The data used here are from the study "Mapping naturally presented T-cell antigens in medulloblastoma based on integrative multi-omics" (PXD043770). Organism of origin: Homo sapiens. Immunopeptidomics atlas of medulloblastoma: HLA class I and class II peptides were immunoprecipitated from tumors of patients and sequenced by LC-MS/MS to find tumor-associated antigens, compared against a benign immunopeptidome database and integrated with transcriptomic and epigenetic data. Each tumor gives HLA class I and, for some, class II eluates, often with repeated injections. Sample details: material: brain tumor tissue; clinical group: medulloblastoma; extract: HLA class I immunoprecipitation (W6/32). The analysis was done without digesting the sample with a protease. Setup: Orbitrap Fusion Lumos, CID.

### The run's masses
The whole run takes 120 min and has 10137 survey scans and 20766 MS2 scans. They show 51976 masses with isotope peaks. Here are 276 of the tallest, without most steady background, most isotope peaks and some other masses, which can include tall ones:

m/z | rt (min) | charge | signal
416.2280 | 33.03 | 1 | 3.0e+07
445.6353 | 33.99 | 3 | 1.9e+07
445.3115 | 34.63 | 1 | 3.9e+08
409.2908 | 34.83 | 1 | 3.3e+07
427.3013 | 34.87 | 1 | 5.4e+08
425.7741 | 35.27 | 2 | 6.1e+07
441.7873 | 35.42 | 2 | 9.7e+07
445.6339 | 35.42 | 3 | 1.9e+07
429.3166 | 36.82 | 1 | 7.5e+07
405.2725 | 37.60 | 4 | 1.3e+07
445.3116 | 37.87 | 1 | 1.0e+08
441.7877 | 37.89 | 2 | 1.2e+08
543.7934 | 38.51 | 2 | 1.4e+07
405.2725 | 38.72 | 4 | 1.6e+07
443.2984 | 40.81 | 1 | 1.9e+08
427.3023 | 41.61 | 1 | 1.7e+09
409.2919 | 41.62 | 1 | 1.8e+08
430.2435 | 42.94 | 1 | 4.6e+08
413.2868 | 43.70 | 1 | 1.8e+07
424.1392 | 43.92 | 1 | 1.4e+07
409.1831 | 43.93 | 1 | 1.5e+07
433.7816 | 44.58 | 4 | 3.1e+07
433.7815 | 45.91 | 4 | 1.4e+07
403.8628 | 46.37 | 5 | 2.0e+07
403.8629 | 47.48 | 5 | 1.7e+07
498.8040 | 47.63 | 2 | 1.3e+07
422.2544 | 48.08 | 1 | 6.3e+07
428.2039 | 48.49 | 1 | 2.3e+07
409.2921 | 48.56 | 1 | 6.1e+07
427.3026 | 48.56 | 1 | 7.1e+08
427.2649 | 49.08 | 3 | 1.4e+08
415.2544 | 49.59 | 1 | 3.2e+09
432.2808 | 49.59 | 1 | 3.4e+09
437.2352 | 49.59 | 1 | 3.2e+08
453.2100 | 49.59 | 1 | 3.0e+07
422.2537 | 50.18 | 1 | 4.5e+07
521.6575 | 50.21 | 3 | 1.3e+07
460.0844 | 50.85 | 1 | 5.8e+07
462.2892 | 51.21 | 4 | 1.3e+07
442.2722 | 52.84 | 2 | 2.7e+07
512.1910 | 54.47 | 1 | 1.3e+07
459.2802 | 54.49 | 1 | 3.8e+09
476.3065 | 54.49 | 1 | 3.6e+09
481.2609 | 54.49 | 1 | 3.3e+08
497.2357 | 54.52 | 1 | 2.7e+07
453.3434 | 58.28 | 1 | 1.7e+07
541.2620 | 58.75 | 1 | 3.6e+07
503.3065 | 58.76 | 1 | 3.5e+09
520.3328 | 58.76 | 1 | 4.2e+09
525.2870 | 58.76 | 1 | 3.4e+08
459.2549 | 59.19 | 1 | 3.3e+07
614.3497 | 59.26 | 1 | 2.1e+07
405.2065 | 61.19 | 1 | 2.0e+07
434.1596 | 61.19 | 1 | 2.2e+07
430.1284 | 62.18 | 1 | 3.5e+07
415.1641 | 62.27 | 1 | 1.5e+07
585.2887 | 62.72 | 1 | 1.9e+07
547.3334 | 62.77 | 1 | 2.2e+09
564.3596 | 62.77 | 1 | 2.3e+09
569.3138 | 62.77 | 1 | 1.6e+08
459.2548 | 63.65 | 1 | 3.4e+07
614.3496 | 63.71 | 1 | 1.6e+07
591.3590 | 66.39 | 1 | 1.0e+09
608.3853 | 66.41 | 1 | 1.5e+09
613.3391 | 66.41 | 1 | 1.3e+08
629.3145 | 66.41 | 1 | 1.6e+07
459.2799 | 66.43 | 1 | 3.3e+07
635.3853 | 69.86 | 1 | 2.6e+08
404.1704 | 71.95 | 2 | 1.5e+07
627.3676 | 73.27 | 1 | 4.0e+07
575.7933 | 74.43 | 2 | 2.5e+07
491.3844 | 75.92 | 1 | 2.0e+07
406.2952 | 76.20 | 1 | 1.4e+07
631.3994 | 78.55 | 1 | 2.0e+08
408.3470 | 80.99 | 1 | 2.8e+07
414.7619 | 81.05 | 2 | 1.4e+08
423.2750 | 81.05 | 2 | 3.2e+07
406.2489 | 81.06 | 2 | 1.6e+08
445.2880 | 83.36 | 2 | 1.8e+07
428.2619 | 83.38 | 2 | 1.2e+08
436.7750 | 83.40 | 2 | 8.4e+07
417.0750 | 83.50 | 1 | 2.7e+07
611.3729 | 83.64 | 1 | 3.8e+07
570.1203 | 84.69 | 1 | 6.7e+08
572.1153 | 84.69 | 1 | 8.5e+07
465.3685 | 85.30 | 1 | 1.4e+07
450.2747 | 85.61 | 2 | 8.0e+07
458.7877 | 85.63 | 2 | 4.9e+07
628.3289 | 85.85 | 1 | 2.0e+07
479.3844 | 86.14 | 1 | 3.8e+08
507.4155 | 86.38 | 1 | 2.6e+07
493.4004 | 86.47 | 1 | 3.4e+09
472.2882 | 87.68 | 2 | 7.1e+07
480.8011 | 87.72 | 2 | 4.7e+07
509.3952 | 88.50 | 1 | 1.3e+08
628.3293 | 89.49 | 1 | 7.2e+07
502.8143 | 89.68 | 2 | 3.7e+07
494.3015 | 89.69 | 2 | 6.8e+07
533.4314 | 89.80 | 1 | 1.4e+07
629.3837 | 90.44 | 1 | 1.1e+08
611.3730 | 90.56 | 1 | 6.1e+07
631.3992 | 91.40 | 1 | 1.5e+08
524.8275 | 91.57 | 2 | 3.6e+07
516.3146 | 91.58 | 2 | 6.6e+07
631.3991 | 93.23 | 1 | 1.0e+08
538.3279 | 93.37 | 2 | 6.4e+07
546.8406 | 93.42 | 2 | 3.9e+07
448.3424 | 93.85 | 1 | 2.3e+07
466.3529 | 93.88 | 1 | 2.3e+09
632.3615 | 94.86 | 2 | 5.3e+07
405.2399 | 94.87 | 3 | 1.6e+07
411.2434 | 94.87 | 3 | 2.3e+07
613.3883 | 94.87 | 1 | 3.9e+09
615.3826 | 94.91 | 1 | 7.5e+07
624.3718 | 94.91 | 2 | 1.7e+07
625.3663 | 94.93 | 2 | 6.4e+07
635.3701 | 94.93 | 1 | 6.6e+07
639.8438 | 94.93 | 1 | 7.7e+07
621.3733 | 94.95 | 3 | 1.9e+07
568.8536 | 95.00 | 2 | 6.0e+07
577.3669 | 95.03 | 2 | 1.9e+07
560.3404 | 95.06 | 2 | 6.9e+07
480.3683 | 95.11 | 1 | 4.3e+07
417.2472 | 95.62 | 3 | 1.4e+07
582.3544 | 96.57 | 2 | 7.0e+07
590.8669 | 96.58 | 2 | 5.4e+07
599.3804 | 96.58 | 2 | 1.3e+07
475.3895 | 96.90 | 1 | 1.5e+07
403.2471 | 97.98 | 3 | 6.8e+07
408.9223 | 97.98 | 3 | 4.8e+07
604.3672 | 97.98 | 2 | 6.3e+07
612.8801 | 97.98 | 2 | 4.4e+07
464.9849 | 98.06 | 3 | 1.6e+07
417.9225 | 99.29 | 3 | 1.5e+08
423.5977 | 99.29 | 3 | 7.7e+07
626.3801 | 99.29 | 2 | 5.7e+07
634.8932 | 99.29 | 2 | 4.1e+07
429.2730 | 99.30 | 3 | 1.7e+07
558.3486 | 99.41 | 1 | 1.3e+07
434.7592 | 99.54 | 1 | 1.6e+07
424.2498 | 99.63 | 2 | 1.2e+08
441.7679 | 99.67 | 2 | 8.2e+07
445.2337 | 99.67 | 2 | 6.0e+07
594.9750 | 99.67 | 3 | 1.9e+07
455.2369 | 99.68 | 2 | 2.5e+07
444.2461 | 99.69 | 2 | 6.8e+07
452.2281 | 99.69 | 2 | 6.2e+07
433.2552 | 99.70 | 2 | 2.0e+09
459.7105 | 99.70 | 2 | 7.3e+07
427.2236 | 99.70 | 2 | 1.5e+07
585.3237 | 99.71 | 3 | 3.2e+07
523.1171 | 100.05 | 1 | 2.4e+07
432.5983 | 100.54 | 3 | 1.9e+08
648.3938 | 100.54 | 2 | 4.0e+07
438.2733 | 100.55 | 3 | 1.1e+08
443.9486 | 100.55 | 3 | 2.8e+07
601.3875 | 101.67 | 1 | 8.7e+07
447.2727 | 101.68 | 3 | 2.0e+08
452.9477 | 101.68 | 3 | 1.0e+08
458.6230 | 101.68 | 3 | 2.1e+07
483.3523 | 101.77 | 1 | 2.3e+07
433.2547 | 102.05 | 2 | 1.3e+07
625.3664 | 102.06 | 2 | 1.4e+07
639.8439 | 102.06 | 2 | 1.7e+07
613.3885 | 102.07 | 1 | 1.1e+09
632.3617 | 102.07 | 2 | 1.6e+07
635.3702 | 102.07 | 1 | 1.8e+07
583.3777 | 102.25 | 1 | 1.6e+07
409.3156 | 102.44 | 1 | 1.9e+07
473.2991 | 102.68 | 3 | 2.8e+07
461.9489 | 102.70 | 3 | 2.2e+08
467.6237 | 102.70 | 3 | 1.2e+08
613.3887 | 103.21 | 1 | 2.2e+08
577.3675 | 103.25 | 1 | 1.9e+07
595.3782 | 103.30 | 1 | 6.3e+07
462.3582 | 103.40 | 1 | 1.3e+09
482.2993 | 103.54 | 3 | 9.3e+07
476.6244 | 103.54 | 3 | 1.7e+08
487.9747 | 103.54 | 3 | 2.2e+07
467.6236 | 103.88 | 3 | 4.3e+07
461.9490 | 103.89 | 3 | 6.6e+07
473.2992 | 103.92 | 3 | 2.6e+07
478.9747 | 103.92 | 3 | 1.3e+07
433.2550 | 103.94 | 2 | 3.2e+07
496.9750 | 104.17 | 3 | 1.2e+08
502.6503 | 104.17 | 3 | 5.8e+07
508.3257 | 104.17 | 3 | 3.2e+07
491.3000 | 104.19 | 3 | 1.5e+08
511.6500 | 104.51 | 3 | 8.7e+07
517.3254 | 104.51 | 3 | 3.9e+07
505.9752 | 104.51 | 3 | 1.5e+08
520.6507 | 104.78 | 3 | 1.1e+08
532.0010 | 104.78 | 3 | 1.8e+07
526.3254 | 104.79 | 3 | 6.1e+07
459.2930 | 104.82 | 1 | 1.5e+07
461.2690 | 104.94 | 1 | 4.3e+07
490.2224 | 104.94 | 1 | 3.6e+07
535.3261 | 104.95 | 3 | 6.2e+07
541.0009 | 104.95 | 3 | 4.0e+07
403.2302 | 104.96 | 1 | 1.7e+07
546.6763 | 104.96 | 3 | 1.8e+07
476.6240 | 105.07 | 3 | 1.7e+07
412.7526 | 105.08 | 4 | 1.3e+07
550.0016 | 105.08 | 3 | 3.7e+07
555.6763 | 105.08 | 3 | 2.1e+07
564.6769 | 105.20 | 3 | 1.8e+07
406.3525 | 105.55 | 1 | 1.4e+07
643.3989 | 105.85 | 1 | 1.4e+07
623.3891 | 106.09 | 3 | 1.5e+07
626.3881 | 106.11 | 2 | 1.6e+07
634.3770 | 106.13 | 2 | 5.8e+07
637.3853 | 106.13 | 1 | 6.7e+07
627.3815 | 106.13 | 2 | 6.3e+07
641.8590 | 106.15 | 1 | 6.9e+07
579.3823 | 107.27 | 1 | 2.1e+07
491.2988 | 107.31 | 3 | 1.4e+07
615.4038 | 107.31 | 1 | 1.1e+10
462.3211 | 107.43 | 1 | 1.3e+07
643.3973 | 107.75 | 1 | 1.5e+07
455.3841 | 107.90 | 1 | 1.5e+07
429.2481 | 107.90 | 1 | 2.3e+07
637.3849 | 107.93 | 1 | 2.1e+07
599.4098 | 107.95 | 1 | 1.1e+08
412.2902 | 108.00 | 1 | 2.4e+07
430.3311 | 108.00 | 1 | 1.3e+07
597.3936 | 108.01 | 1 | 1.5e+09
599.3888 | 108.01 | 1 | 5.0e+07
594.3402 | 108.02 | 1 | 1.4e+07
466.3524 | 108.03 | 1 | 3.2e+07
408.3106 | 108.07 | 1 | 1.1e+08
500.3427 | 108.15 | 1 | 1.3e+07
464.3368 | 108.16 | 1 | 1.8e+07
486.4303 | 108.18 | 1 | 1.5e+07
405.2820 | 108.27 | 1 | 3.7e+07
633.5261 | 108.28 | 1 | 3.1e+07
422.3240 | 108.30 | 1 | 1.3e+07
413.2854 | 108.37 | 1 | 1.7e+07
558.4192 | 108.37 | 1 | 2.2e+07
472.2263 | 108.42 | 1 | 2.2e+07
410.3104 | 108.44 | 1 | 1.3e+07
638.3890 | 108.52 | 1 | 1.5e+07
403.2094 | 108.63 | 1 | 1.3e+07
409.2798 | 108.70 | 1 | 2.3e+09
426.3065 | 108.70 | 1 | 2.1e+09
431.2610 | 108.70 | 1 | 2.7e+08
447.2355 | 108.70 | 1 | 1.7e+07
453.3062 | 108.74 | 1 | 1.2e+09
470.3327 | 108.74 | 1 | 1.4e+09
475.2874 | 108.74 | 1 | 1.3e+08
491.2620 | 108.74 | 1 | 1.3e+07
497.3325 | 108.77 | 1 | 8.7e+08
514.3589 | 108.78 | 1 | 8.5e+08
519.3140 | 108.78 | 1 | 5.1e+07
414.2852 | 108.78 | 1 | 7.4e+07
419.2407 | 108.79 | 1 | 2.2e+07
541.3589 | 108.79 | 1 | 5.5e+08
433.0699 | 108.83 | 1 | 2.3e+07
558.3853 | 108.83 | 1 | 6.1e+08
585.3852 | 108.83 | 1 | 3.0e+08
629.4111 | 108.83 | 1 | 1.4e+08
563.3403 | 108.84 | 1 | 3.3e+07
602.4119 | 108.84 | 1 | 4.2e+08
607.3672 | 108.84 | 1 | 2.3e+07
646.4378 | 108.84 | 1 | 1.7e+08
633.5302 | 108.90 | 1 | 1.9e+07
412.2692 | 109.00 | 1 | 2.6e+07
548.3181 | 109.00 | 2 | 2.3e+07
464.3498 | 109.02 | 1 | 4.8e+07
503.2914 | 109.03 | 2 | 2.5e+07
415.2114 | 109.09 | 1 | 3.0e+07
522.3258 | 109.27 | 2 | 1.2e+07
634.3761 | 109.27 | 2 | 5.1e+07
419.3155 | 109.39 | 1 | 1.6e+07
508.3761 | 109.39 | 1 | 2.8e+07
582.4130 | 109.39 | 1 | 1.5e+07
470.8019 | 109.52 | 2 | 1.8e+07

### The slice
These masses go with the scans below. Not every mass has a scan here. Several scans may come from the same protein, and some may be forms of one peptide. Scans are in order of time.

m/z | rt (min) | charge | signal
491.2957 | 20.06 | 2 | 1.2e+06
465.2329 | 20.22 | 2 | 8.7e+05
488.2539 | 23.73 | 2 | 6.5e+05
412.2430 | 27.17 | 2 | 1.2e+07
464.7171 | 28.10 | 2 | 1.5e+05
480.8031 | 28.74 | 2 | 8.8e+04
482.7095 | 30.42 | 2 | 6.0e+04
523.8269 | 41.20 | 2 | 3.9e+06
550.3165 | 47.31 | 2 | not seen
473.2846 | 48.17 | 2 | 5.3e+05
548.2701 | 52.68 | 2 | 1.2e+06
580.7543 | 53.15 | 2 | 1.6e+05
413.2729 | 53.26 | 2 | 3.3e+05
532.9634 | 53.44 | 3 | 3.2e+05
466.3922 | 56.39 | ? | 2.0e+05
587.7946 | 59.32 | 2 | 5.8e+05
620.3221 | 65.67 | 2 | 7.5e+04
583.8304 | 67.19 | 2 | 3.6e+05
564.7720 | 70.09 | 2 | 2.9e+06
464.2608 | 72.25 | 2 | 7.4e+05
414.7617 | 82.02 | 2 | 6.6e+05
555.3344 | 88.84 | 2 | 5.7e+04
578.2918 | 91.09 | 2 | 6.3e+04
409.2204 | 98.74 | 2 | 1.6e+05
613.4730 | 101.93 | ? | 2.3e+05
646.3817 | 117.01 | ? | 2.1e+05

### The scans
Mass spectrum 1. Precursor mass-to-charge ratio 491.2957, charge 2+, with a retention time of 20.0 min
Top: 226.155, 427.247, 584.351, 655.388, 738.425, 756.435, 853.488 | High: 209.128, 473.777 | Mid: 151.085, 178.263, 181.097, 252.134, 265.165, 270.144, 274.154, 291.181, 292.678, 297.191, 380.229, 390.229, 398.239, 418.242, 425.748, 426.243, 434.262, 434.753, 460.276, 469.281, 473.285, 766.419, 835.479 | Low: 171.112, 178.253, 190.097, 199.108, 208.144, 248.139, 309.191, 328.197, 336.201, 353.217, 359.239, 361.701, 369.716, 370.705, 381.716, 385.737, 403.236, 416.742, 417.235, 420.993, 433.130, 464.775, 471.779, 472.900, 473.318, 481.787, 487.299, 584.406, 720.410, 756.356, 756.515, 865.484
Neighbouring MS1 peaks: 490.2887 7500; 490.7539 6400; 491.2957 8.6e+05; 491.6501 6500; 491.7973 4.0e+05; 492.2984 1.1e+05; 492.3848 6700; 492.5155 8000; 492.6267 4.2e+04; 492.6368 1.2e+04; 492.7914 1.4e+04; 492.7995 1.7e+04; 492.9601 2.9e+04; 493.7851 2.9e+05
Annotation:
ion	m/z
y3	359.24
y4	487.30
y5	584.35
y5(2+)	292.68
y6	655.39
y6(2+)	328.20
y7	756.44
y8	853.49
y8(2+)	427.25
b2	226.16
b4	398.24
b7(2+)	390.23
b8(2+)	425.75
y7-18	738.43
y7-18(2+)	369.72
y8-18	835.48
y8-18(2+)	418.24
b2-18	208.14
b2-17	209.13
b3-18	309.19
b4-18	380.23
b7-17(2+)	381.72
b8-18(2+)	416.74
b8-17(2+)	417.24
int. PT-28	171.11
int. PT-18	181.10
int. PT	199.11
int. PTA-18	252.13
int. PTA	270.14
Rank 1: KPTAPQRAL
Probability correct: 0.99
Source protein: RAS guanyl-releasing protein 2 (RASGRP2, Q7LDG7)

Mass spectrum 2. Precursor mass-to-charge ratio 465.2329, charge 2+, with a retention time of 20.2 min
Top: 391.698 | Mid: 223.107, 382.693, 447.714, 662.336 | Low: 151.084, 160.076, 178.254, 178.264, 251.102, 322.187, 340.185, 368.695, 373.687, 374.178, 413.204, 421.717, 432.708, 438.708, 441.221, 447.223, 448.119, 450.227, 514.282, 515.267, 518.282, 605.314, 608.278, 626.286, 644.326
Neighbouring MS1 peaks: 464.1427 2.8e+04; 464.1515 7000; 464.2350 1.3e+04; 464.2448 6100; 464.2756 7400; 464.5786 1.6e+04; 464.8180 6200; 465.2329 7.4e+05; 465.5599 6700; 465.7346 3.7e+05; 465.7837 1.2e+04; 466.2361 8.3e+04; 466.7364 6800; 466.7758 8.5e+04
Annotation:
ion	m/z
y2	322.19
y6(2+)	340.19
y7(2+)	421.72
b2	251.10
b6	608.28
b7(2+)	382.69
y4-17	518.28
y5-17	605.31
y6-17	662.34
y7-17(2+)	413.20
b7-18(2+)	373.69
b7-17(2+)	374.18
a2	223.11
Rank 1: SYGSGRRF
Probability correct: 0.99
Source protein: Heterogeneous nuclear ribonucleoprotein A1 (HNRNPA1, P09651) (or a close relative)

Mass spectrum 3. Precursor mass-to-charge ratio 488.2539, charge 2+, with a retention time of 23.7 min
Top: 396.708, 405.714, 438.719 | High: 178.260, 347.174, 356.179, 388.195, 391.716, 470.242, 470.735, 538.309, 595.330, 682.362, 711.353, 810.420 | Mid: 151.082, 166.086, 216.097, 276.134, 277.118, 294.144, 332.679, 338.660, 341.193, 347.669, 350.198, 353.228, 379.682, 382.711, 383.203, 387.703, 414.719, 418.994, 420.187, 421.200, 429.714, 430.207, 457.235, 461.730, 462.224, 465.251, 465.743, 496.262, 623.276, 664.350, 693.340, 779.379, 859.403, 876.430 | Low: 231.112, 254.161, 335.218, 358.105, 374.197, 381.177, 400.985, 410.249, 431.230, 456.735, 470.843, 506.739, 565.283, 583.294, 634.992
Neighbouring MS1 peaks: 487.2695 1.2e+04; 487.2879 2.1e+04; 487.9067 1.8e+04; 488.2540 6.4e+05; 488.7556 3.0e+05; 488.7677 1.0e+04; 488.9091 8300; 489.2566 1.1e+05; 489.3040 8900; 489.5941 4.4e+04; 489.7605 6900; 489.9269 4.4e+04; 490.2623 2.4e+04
Annotation:
ion	m/z
y1	166.09
y2	294.14
y3	381.18
y6	623.28
y7	779.38
y8	876.43
y8(2+)	438.72
b3	353.23
b4	410.25
b5	538.31
b6	595.33
b7	682.36
b8	810.42
b8(2+)	405.71
y2-18	276.13
y2-17	277.12
y4-18	420.19
y8-17	859.40
y8-18(2+)	429.71
y8-17(2+)	430.21
b3-18	335.22
b7-18	664.35
b7-18(2+)	332.68
b8-18(2+)	396.71
int. SQ	216.10
int. PR	254.16
int. PRGQG	496.26
int. PRGQGS	583.29
Rank 1: VPRGQGSQF
Probability correct: 0.99
Source protein: Protein phosphatase 1 regulatory subunit 15A (PPP1R15A, O75807)

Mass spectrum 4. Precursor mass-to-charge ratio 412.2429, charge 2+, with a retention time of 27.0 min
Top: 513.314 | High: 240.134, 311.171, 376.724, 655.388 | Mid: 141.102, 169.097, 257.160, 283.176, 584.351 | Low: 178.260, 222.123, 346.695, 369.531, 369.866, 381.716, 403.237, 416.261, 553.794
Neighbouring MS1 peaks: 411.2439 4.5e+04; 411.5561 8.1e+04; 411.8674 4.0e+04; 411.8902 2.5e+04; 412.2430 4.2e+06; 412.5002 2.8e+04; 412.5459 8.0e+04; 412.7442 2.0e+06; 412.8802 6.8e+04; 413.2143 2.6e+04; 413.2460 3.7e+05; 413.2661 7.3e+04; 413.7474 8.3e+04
Annotation:
ion	m/z
y4	416.26
y5	513.31
y5(2+)	257.16
y6	584.35
y7	655.39
y8(2+)	376.72
b2	169.10
b3	240.13
b4	311.17
b8(2+)	346.70
b3-18	222.12
a2	141.10
a4	283.18
p-18(2+)	403.24
Rank 1: APAAPGRAL
Probability correct: 0.80
Next best: APAAPGARL, probability 0.20
The evidence is split between these peptides.
Source protein: T-cell acute lymphocytic leukemia protein 1 (TAL1, P17542), if the peptide is right

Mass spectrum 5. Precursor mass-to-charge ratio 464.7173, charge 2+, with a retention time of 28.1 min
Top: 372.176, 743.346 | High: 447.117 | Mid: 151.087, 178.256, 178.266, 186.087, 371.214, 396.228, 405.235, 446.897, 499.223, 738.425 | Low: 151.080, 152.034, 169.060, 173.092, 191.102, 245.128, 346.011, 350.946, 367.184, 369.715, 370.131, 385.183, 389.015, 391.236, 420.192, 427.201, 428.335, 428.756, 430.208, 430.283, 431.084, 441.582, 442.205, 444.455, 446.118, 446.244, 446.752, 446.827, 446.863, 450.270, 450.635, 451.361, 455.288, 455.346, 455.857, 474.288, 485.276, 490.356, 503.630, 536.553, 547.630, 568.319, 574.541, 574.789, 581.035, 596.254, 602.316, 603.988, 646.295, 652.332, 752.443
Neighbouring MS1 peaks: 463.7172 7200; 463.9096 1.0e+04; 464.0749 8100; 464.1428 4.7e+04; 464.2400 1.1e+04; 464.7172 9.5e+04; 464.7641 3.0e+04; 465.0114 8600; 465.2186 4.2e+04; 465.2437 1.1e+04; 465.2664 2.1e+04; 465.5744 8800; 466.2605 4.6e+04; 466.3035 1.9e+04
Annotation:
ion	m/z
y4	385.18
y5	442.21
y6	499.22
y7	646.30
y8	743.35
y8(2+)	372.18
b2	186.09
b4	430.21
b9(2+)	420.19
b2-17	169.06
int. PF	245.13
Rank 1: ANPFGGASHA
Probability correct: 0.99
Source protein: Small ribosomal subunit protein uS12 (RPS23, P62266)

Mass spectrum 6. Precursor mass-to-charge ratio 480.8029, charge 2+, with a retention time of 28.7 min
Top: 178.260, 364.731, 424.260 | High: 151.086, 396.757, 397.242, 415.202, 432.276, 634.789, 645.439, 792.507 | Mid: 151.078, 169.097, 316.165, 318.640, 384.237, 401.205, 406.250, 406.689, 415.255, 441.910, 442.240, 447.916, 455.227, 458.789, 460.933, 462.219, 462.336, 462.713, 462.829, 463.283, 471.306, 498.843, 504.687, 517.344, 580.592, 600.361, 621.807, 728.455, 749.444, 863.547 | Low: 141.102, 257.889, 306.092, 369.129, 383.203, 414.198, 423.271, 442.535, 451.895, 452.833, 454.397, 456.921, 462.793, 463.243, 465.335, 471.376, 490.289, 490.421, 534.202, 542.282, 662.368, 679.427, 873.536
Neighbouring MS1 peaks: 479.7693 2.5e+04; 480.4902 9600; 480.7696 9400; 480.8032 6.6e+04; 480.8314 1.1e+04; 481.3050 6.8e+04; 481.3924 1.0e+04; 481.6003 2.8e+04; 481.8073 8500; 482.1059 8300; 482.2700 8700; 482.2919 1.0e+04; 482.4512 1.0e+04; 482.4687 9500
Annotation:
ion	m/z
y4	517.34
y5	645.44
y6	792.51
y6(2+)	396.76
y7	863.55
y7(2+)	432.28
b2	169.10
b3	316.17
b5	600.36
b6	728.46
b6(2+)	364.73
b7(2+)	415.26
y7-18(2+)	423.27
b2-18	151.09
b7-18(2+)	406.25
a2	141.10
Rank 1: PAFKRKTL
Probability correct: 0.99
Source protein: 55 kDa erythrocyte membrane protein (MPP1, Q00013) (or a close relative)

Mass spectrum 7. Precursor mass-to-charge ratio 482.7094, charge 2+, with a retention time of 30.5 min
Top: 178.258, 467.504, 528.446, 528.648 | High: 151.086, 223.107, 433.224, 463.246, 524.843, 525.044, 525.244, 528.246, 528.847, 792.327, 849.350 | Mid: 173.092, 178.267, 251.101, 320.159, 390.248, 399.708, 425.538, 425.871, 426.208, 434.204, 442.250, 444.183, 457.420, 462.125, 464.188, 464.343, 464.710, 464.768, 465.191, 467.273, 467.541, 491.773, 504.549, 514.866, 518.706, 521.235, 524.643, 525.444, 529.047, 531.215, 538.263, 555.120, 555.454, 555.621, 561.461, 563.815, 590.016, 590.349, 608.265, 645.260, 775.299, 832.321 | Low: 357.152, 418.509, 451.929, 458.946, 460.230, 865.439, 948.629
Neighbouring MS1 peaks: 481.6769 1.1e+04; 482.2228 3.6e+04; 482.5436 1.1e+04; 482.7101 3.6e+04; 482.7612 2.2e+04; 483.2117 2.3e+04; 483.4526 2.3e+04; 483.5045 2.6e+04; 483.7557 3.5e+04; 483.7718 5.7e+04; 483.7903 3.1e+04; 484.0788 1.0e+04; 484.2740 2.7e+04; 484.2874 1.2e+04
Annotation:
ion	m/z
y2	173.09
y3	320.16
y4	434.20
y5	521.24
y6	608.27
b3	357.15
b4	444.18
b5	531.22
b6	645.26
b7	792.33
b8	849.35
b7-17	775.30
b8-17	832.32
Rank 1: NNQSSNFGP
Probability correct: 0.90
Source protein: Heterogeneous nuclear ribonucleoprotein A1 (HNRNPA1, P09651) (or a close relative)

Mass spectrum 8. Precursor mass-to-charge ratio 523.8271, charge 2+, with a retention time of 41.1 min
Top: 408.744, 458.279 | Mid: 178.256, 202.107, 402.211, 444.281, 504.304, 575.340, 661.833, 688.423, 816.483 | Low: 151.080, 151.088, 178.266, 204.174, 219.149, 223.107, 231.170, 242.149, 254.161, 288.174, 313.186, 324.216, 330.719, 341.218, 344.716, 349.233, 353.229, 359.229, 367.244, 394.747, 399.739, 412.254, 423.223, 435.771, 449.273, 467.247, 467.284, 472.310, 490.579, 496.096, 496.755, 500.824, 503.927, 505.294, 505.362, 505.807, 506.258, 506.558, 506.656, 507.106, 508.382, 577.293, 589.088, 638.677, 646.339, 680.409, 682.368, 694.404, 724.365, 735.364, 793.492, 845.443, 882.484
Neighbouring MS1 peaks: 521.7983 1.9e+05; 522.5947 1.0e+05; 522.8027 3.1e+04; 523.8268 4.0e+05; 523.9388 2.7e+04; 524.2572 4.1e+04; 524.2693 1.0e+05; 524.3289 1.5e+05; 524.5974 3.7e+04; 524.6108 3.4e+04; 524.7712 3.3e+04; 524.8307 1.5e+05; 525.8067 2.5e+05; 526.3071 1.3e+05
Annotation:
ion	m/z
y2	231.17
y3	359.23
y4	472.31
y6	680.41
y7	793.49
b2	254.16
b3	367.24
b4	504.30
b5	575.34
b5(2+)	288.17
b6	688.42
b6(2+)	344.72
b7	816.48
b7(2+)	408.74
b8(2+)	458.28
y3-18	341.22
b3-18	349.23
b7-18(2+)	399.74
b8-18(2+)	449.27
int. LQ	242.15
int. ALQ	313.19
int. ALQV	412.25
Rank 1: RPLHALQVL
Probability correct: 0.99
Source protein: Platelet basic protein (PPBP, P02775)

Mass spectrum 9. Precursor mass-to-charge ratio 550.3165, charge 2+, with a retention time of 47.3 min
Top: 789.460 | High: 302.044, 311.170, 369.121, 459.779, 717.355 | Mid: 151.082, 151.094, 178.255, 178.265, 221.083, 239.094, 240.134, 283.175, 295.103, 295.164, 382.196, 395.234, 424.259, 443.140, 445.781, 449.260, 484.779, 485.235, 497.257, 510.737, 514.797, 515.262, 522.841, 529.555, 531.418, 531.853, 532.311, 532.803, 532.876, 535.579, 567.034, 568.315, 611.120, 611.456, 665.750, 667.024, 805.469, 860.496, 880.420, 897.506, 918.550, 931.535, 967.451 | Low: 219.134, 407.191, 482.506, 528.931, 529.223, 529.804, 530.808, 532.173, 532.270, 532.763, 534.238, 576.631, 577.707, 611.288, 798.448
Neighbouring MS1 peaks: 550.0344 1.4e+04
Annotation:
ion	m/z
y2	295.16
y7	789.46
y7(2+)	395.23
y8	860.50
y9	931.54
y10(2+)	514.80
b3	240.13
b4	311.17
b9	805.47
b10	918.55
b10(2+)	459.78
a4	283.18
Rank 1: APAAPGRALLY
Probability correct: 0.99
Source protein: T-cell acute lymphocytic leukemia protein 1 (TAL1, P17542)
Apparently also in the isolation window: KYDPNVYSI/2 at m/z 549.78, with y2 219.13, y3 382.20, b3 407.19, b6 717.36, b7 880.42, b8 967.45

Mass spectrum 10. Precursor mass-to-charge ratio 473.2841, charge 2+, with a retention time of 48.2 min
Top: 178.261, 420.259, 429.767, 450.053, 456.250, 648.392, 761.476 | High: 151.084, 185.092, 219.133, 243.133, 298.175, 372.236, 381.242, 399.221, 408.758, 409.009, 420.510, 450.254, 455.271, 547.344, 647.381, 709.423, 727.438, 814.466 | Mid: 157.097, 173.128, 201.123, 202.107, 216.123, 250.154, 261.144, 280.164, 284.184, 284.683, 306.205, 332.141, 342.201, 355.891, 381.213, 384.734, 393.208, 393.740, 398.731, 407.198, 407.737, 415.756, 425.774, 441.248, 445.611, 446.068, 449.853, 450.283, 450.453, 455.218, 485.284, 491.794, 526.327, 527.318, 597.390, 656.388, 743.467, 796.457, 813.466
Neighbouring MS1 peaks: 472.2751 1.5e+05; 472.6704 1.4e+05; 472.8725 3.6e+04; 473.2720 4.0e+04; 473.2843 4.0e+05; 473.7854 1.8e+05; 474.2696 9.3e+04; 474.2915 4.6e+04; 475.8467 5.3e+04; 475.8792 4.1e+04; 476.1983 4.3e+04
Annotation:
ion	m/z
y2	219.13
y5	547.34
y6	648.39
y7	761.48
y7(2+)	381.24
y8(2+)	429.77
b2	185.09
b3	298.18
b4	399.22
b5	527.32
b7	727.44
b8	814.47
b8(2+)	407.74
y2-18	201.12
y7-18	743.47
y7-18(2+)	372.24
b3-18	280.16
b4-18	381.21
b7-18	709.42
b8-18	796.46
b8-18(2+)	398.73
a2	157.10
Rank 1: SPLTKSISL
Probability correct: 0.99
Source protein: A-kinase anchor protein 13 (AKAP13, Q12802)

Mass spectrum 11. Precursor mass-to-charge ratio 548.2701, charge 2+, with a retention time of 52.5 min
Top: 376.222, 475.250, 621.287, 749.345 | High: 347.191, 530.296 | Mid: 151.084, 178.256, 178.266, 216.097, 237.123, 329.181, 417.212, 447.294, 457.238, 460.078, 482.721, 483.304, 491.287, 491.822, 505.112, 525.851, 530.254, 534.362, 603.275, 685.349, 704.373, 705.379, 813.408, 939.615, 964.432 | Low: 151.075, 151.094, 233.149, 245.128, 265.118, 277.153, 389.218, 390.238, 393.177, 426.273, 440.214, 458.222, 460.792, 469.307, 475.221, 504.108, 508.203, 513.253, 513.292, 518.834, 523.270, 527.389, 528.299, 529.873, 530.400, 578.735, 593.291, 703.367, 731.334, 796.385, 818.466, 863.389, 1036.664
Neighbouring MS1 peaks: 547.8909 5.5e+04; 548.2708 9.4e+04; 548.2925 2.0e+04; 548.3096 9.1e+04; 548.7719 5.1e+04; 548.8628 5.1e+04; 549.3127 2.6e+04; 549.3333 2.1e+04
Annotation:
ion	m/z
y2	233.15
y3	347.19
y4	475.25
y6	703.37
b2	265.12
b3	393.18
b4	508.20
b5	621.29
b6	749.35
b7	863.39
b8	964.43
y3-18	329.18
y4-18	457.24
y4-17	458.22
y6-18	685.35
y7-18	813.41
b5-18	603.28
b6-18	731.33
a2	237.12
a5	593.29
int. NT	216.10
Rank 1: TYQDIQNTI
Probability correct: 0.99
Source protein: DNA-directed RNA polymerase II subunit RPB1 (POLR2A, P24928)

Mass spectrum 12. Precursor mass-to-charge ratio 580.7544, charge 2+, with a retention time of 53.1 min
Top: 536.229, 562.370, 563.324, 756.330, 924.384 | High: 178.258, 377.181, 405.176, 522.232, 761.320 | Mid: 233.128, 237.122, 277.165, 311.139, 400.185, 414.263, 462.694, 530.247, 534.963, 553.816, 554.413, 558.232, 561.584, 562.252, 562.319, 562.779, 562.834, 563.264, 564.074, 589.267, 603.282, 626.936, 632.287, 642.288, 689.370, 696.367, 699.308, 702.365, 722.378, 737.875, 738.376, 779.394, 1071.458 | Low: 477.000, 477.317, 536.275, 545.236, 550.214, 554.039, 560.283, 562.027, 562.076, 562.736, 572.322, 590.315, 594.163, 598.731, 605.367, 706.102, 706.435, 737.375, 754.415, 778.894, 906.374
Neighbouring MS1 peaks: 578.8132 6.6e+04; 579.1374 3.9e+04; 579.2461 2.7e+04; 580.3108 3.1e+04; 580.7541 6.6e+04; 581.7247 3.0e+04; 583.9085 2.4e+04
Annotation:
ion	m/z
y2	237.12
y3	400.19
y6	642.29
y7	699.31
y8	756.33
b4	405.18
b9	761.32
b10	924.38
b11	1071.46
b7-18	558.23
b10-18	906.37
a4	377.18
Rank 1: SGPYGGGGQYFA
Probability correct: 0.99
Source protein: Heterogeneous nuclear ribonucleoprotein A1 (HNRNPA1, P09651) (or a close relative)

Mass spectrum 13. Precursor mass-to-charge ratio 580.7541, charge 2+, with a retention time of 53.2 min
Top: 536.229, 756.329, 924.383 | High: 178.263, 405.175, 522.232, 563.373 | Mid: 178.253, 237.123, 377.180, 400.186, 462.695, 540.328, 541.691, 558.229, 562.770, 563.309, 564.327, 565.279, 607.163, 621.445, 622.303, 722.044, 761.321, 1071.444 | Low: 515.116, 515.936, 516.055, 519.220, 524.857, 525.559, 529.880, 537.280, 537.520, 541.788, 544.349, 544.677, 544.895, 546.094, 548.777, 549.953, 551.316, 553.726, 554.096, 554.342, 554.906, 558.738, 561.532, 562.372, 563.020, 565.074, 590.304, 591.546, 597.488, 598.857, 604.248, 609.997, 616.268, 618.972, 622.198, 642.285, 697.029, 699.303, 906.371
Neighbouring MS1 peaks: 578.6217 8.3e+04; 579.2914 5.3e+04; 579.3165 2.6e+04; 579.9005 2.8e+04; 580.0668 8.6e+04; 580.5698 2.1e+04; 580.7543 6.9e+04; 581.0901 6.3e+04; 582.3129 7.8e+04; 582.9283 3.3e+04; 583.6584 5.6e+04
The same precursor as scan 12 and at about the same time. The peaks in common include that scan's b9, b10, b11, y2, y3, y6, y7 and y8.
Annotation:
ion	m/z
y2	237.12
y3	400.19
y6	642.29
y7	699.30
y8	756.33
b4	405.18
b6	519.22
b9	761.32
b10	924.38
b11	1071.44
b7-18	558.23
b10-18	906.37
a4	377.18
Rank 1: SGPYGGGGQYFA
Probability correct: 0.99
Source protein: Heterogeneous nuclear ribonucleoprotein A1 (HNRNPA1, P09651) (or a close relative)

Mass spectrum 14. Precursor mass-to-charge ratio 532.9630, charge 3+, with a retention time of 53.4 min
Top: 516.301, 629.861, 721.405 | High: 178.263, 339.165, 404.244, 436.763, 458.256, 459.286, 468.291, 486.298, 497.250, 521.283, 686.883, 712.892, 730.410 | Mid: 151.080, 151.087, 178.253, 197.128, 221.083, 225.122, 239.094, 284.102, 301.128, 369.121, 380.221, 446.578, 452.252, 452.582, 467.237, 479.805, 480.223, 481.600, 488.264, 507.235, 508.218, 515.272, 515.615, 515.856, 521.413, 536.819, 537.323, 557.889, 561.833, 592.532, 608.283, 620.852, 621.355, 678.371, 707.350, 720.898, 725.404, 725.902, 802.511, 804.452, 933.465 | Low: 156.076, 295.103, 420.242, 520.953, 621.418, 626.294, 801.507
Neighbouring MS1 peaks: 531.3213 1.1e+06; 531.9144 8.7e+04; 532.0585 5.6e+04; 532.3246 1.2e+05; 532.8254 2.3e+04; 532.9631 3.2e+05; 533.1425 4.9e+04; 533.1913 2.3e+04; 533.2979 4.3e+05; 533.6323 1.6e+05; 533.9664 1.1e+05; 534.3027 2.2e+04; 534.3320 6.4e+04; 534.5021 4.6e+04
Annotation:
ion	m/z
y1	156.08
y5(2+)	380.22
y6(2+)	436.76
y7(2+)	486.30
y8(2+)	536.82
y9(2+)	629.86
y9(3+)	420.24
y10(2+)	686.88
y10(3+)	458.26
b2	225.12
b3	339.17
b5	626.29
b11(2+)	721.41
y9-18(2+)	620.85
y10-17(2+)	678.37
b4-18	507.24
b4-17	508.22
b5-18	608.28
b6-18	707.35
b11-17(2+)	712.89
a2	197.13
int. NW	301.13
y9-18(2+) 13C	621.36
Rank 1: (pyro)-QINWTVLYRRKH
Probability correct: 0.99
Source protein: Large ribosomal subunit protein eL24 (RPL24, P83731)

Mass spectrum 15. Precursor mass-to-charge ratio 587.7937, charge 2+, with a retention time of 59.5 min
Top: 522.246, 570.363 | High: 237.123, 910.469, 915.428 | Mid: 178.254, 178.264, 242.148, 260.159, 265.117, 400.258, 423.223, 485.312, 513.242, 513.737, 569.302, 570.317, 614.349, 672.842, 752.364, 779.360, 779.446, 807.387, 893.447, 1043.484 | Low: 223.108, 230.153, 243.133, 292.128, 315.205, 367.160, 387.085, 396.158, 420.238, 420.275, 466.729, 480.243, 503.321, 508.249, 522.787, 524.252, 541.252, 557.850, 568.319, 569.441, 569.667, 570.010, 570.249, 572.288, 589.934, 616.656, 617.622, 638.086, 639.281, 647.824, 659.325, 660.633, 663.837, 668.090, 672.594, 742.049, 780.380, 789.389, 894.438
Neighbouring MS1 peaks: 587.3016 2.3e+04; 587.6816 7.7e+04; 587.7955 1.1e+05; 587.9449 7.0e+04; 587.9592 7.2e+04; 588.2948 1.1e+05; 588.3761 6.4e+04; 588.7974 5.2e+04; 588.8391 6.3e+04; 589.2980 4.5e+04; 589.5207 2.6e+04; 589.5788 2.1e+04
Annotation:
ion	m/z
y2	260.16
y3	423.22
y7	910.47
b2	265.12
b3	396.16
b4	524.25
b5	639.28
b6	752.36
b7	915.43
b8	1043.48
b8(2+)	522.25
y2-18	242.15
y2-17	243.13
y7-17	893.45
b8-18(2+)	513.24
b8-17(2+)	513.74
a2	237.12
int. YQ	292.13
Rank 1: TYMKDLYQL
Probability correct: 0.99
Source protein: Rho GTPase-activating protein 18 (ARHGAP18, Q8N392)

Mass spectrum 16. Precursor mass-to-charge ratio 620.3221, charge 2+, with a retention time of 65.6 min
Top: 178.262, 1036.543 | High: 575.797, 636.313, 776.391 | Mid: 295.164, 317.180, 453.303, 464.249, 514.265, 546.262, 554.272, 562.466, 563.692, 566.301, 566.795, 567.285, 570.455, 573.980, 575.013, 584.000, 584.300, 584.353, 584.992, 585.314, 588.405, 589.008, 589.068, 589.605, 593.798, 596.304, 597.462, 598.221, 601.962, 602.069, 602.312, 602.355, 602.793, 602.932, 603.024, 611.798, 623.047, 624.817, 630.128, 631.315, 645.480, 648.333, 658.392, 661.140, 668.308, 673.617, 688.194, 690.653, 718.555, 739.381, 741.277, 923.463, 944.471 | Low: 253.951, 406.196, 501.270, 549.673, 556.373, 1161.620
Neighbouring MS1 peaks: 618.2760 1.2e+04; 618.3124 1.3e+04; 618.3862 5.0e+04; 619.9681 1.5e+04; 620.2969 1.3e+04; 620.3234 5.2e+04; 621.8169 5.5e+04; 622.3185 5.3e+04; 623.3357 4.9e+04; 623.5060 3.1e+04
Annotation:
ion	m/z
y3	317.18
y4	464.25
y6	739.38
b5	501.27
b6	648.33
b7	776.39
b8	923.46
b9	1036.54
b10(2+)	575.80
b10-18(2+)	566.80
b10-17(2+)	567.29
Rank 1: TDGKVFQFLNA
Probability correct: 0.99
Source protein: Large ribosomal subunit protein eL24 (RPL24, P83731)

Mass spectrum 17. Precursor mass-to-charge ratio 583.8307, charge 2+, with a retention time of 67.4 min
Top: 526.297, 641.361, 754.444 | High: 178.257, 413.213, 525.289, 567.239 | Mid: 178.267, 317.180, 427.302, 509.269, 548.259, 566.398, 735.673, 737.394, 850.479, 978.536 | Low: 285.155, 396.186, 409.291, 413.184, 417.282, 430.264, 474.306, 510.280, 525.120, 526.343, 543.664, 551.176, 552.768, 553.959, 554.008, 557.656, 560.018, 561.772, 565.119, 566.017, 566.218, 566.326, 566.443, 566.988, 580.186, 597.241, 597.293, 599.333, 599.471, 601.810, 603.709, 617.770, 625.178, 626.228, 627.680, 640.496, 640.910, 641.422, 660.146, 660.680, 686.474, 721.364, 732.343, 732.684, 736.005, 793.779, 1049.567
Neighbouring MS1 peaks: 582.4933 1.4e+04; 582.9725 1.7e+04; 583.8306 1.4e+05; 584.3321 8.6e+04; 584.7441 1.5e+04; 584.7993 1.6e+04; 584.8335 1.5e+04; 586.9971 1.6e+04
Annotation:
ion	m/z
y3	317.18
y4	430.26
y6	641.36
y7	754.44
b5	413.21
b6	526.30
b8	737.39
b9	850.48
b10	978.54
b11	1049.57
b5-17	396.19
b6-17	509.27
Rank 1: AQGGVLPNIQAV
Probability correct: 0.99
Source protein: Histone H2A type 1-B/E (H2AC4, P04908) (or a close relative)

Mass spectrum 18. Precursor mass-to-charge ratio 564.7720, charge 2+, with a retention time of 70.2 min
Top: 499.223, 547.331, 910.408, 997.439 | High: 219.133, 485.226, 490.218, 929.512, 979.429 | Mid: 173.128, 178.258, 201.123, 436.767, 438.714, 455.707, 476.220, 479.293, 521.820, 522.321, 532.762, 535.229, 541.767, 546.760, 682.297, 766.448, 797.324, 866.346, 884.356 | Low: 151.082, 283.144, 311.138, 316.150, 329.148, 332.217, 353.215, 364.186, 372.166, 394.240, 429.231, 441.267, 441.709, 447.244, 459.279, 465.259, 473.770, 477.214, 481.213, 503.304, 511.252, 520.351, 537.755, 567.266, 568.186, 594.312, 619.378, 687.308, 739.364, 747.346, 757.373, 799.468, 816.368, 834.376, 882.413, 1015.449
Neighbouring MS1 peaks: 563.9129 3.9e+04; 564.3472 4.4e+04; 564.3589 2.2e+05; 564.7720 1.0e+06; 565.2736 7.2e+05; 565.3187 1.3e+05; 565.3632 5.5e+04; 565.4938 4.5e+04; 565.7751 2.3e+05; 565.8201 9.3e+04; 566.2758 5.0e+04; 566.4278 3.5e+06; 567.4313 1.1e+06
Annotation:
ion	m/z
y2	219.13
y3	332.22
y4	447.24
y5	594.31
y6	757.37
b3	372.17
b4	535.23
b5	682.30
b6	797.32
b7	910.41
b7(2+)	455.71
b8	997.44
b8(2+)	499.22
y2-18	201.12
y4-18	429.23
y6-18	739.36
y7-18(2+)	438.71
b8-18	979.43
b8-18(2+)	490.22
a7	882.41
int. YF-28	283.14
int. YF	311.14
int. DLS	316.15
Rank 1: YAHYFDLSL
Probability correct: 0.99
Source protein: 55 kDa erythrocyte membrane protein (MPP1, Q00013)

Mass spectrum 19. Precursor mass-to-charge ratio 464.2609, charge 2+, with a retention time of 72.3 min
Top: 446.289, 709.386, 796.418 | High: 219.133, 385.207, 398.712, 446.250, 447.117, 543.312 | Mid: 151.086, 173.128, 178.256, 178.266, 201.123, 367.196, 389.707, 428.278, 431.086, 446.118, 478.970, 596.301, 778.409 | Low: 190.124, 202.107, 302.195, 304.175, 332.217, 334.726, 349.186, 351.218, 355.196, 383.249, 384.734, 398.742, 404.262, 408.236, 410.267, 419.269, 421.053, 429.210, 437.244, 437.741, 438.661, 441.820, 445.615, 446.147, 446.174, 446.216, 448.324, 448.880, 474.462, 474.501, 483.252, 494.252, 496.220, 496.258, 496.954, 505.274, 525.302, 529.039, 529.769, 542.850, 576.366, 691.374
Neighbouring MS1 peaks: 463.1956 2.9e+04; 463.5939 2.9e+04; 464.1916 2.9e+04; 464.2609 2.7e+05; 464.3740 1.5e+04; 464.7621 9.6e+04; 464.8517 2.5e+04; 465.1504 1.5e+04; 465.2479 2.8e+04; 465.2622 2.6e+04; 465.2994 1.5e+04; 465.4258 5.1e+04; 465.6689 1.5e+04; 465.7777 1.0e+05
Annotation:
ion	m/z
y2	219.13
y3	332.22
y5	543.31
b4	385.21
b6	596.30
b7	709.39
b8	796.42
y2-18	201.12
y5-18	525.30
b4-18	367.20
b7-18	691.37
b8-18	778.41
Rank 1: SPSLPNISL
Probability correct: 0.98
Source protein: Histone deacetylase 5 (HDAC5, Q9UQL6)

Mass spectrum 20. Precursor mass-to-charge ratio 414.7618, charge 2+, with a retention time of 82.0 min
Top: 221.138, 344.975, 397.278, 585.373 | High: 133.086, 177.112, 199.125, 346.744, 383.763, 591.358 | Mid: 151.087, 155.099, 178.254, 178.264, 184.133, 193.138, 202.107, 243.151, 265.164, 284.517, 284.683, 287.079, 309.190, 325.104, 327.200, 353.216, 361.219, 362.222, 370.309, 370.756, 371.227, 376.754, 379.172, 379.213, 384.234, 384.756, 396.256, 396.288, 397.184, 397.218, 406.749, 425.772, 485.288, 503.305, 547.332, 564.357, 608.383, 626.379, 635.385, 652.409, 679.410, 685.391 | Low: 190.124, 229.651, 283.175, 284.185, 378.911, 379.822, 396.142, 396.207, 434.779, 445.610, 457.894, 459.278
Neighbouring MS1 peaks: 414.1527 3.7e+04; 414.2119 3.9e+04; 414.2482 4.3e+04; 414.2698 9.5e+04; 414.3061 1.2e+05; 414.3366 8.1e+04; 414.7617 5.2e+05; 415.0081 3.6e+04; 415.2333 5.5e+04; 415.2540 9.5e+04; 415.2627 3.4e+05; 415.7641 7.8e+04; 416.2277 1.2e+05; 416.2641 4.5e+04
Annotation: none made
Rank 1: unassigned

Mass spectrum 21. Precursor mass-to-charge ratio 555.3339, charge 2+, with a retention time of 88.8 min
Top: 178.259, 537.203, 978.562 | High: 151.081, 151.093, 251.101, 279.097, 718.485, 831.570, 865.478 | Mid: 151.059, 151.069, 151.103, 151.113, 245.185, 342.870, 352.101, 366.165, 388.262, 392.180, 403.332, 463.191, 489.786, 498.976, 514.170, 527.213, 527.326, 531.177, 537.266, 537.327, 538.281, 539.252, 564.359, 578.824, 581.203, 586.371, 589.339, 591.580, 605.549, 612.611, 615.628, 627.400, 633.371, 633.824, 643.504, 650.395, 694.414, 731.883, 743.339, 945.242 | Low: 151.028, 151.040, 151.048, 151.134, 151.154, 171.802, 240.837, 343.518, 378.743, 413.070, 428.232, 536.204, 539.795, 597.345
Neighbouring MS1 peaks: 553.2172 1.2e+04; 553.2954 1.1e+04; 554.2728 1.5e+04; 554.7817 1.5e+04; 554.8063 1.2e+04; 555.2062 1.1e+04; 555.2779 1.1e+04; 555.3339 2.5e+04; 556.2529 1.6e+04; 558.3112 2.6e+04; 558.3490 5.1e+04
Annotation:
ion	m/z
y2	245.19
y6	718.49
y7	831.57
b2	279.10
b3	392.18
b4	539.25
b7	865.48
b8	978.56
b8(2+)	489.79
a2	251.10
Rank 1: DYLFKVVLI
Probability correct: 0.99
Source protein: Ras-related protein Rab-11A (RAB11A, P62491) (or a close relative)

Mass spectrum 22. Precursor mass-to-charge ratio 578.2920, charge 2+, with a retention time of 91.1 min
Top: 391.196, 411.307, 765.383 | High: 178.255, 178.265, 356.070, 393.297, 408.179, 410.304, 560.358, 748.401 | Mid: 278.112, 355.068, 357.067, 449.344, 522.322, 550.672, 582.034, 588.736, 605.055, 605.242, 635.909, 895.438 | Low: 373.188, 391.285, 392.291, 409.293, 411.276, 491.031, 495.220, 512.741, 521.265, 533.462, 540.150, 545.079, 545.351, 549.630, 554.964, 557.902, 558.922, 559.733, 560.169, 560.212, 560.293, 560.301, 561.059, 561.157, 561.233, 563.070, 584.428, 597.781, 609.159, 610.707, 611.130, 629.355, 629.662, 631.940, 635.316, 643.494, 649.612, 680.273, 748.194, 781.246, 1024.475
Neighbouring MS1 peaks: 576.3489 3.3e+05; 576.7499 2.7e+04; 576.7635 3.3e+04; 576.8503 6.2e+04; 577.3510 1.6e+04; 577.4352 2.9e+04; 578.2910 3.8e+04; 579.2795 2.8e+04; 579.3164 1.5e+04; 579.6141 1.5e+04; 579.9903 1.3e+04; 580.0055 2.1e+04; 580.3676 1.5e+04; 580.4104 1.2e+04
Annotation:
ion	m/z
y3	408.18
y4	521.27
y6	765.38
b2	278.11
b3	391.20
b5	635.32
b6	748.40
b7	895.44
b8	1024.48
b3-18	373.19
Rank 1: NYLPFIM(ox)EL
Probability correct: 0.99
Source protein: Ubiquitin carboxyl-terminal hydrolase isozyme L5 (UCHL5, Q9Y5K5)

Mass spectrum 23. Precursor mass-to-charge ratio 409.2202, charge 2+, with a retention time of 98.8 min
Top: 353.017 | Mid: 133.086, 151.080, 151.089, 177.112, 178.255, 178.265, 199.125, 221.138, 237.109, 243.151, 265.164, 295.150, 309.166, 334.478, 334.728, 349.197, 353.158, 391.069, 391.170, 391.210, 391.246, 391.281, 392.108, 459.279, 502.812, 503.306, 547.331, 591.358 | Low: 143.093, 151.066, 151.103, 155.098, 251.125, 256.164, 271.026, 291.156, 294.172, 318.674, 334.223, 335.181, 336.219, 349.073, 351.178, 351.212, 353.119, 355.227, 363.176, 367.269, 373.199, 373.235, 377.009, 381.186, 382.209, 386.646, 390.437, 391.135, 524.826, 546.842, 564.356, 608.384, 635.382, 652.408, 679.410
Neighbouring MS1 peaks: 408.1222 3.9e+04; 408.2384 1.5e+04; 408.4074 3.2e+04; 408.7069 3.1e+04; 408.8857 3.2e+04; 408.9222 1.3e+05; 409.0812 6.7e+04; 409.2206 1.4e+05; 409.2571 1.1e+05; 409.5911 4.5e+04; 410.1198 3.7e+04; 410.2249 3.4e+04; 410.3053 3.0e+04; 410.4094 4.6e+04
Annotation: none made
Rank 1: unknown

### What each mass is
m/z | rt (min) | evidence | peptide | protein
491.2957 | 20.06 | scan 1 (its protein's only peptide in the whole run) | KPTAPQRAL | RASGRP2 (rests on one peptide)
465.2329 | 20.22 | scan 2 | SYGSGRRF | HNRNPA1 (or a close relative)
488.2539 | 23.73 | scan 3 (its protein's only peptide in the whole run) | VPRGQGSQF | PPP1R15A (rests on one peptide)
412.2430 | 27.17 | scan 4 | APAAPGRAL (uncertain) | TAL1, if the peptide is right
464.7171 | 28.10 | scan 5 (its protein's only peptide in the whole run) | ANPFGGASHA | RPS23 (rests on one peptide)
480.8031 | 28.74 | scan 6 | PAFKRKTL | MPP1 (or a close relative)
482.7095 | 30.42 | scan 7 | NNQSSNFGP | HNRNPA1 (or a close relative)
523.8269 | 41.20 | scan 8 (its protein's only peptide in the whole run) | RPLHALQVL | PPBP (rests on one peptide)
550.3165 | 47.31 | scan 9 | APAAPGRALLY | TAL1
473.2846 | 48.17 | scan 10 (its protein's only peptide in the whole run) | SPLTKSISL | AKAP13 (rests on one peptide)
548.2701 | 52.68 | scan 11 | TYQDIQNTI | POLR2A
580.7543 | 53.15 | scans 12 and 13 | SGPYGGGGQYFA | HNRNPA1 (or a close relative)
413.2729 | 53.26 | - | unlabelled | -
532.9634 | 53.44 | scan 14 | (pyro)-QINWTVLYRRKH | RPL24
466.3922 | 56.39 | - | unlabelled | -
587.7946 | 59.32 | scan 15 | TYMKDLYQL | ARHGAP18
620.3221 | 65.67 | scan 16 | TDGKVFQFLNA | RPL24
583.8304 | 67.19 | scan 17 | AQGGVLPNIQAV | H2AC4 (or a close relative)
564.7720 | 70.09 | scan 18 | YAHYFDLSL | MPP1
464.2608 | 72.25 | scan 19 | SPSLPNISL | HDAC5
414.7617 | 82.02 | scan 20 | unlabelled | -
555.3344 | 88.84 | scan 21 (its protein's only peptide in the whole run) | DYLFKVVLI | RAB11A (or a close relative) (rests on one peptide)
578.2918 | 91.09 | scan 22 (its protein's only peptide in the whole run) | NYLPFIM(ox)EL | UCHL5 (rests on one peptide)
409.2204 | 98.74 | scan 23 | unlabelled | -
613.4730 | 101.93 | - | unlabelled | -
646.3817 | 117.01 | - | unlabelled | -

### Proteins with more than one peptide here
- Scans 2, 7, 12 and 13: 3 peptides of Heterogeneous nuclear ribonucleoprotein A1 (HNRNPA1, P09651). These scans cover residues 319-327, 338-349 and 365-372 of its 372 residues. Each could also come from a close relative.
- Scans 6 and 18: 2 peptides of 55 kDa erythrocyte membrane protein (MPP1, Q00013). These scans cover residues 278-285 and 426-434 of its 466 residues. 1 of the peptides could also come from a close relative.
- Scans 14 and 16: 2 peptides of Large ribosomal subunit protein eL24 (RPL24, P83731). These scans cover residues 24-34 and 48-59 of its 157 residues.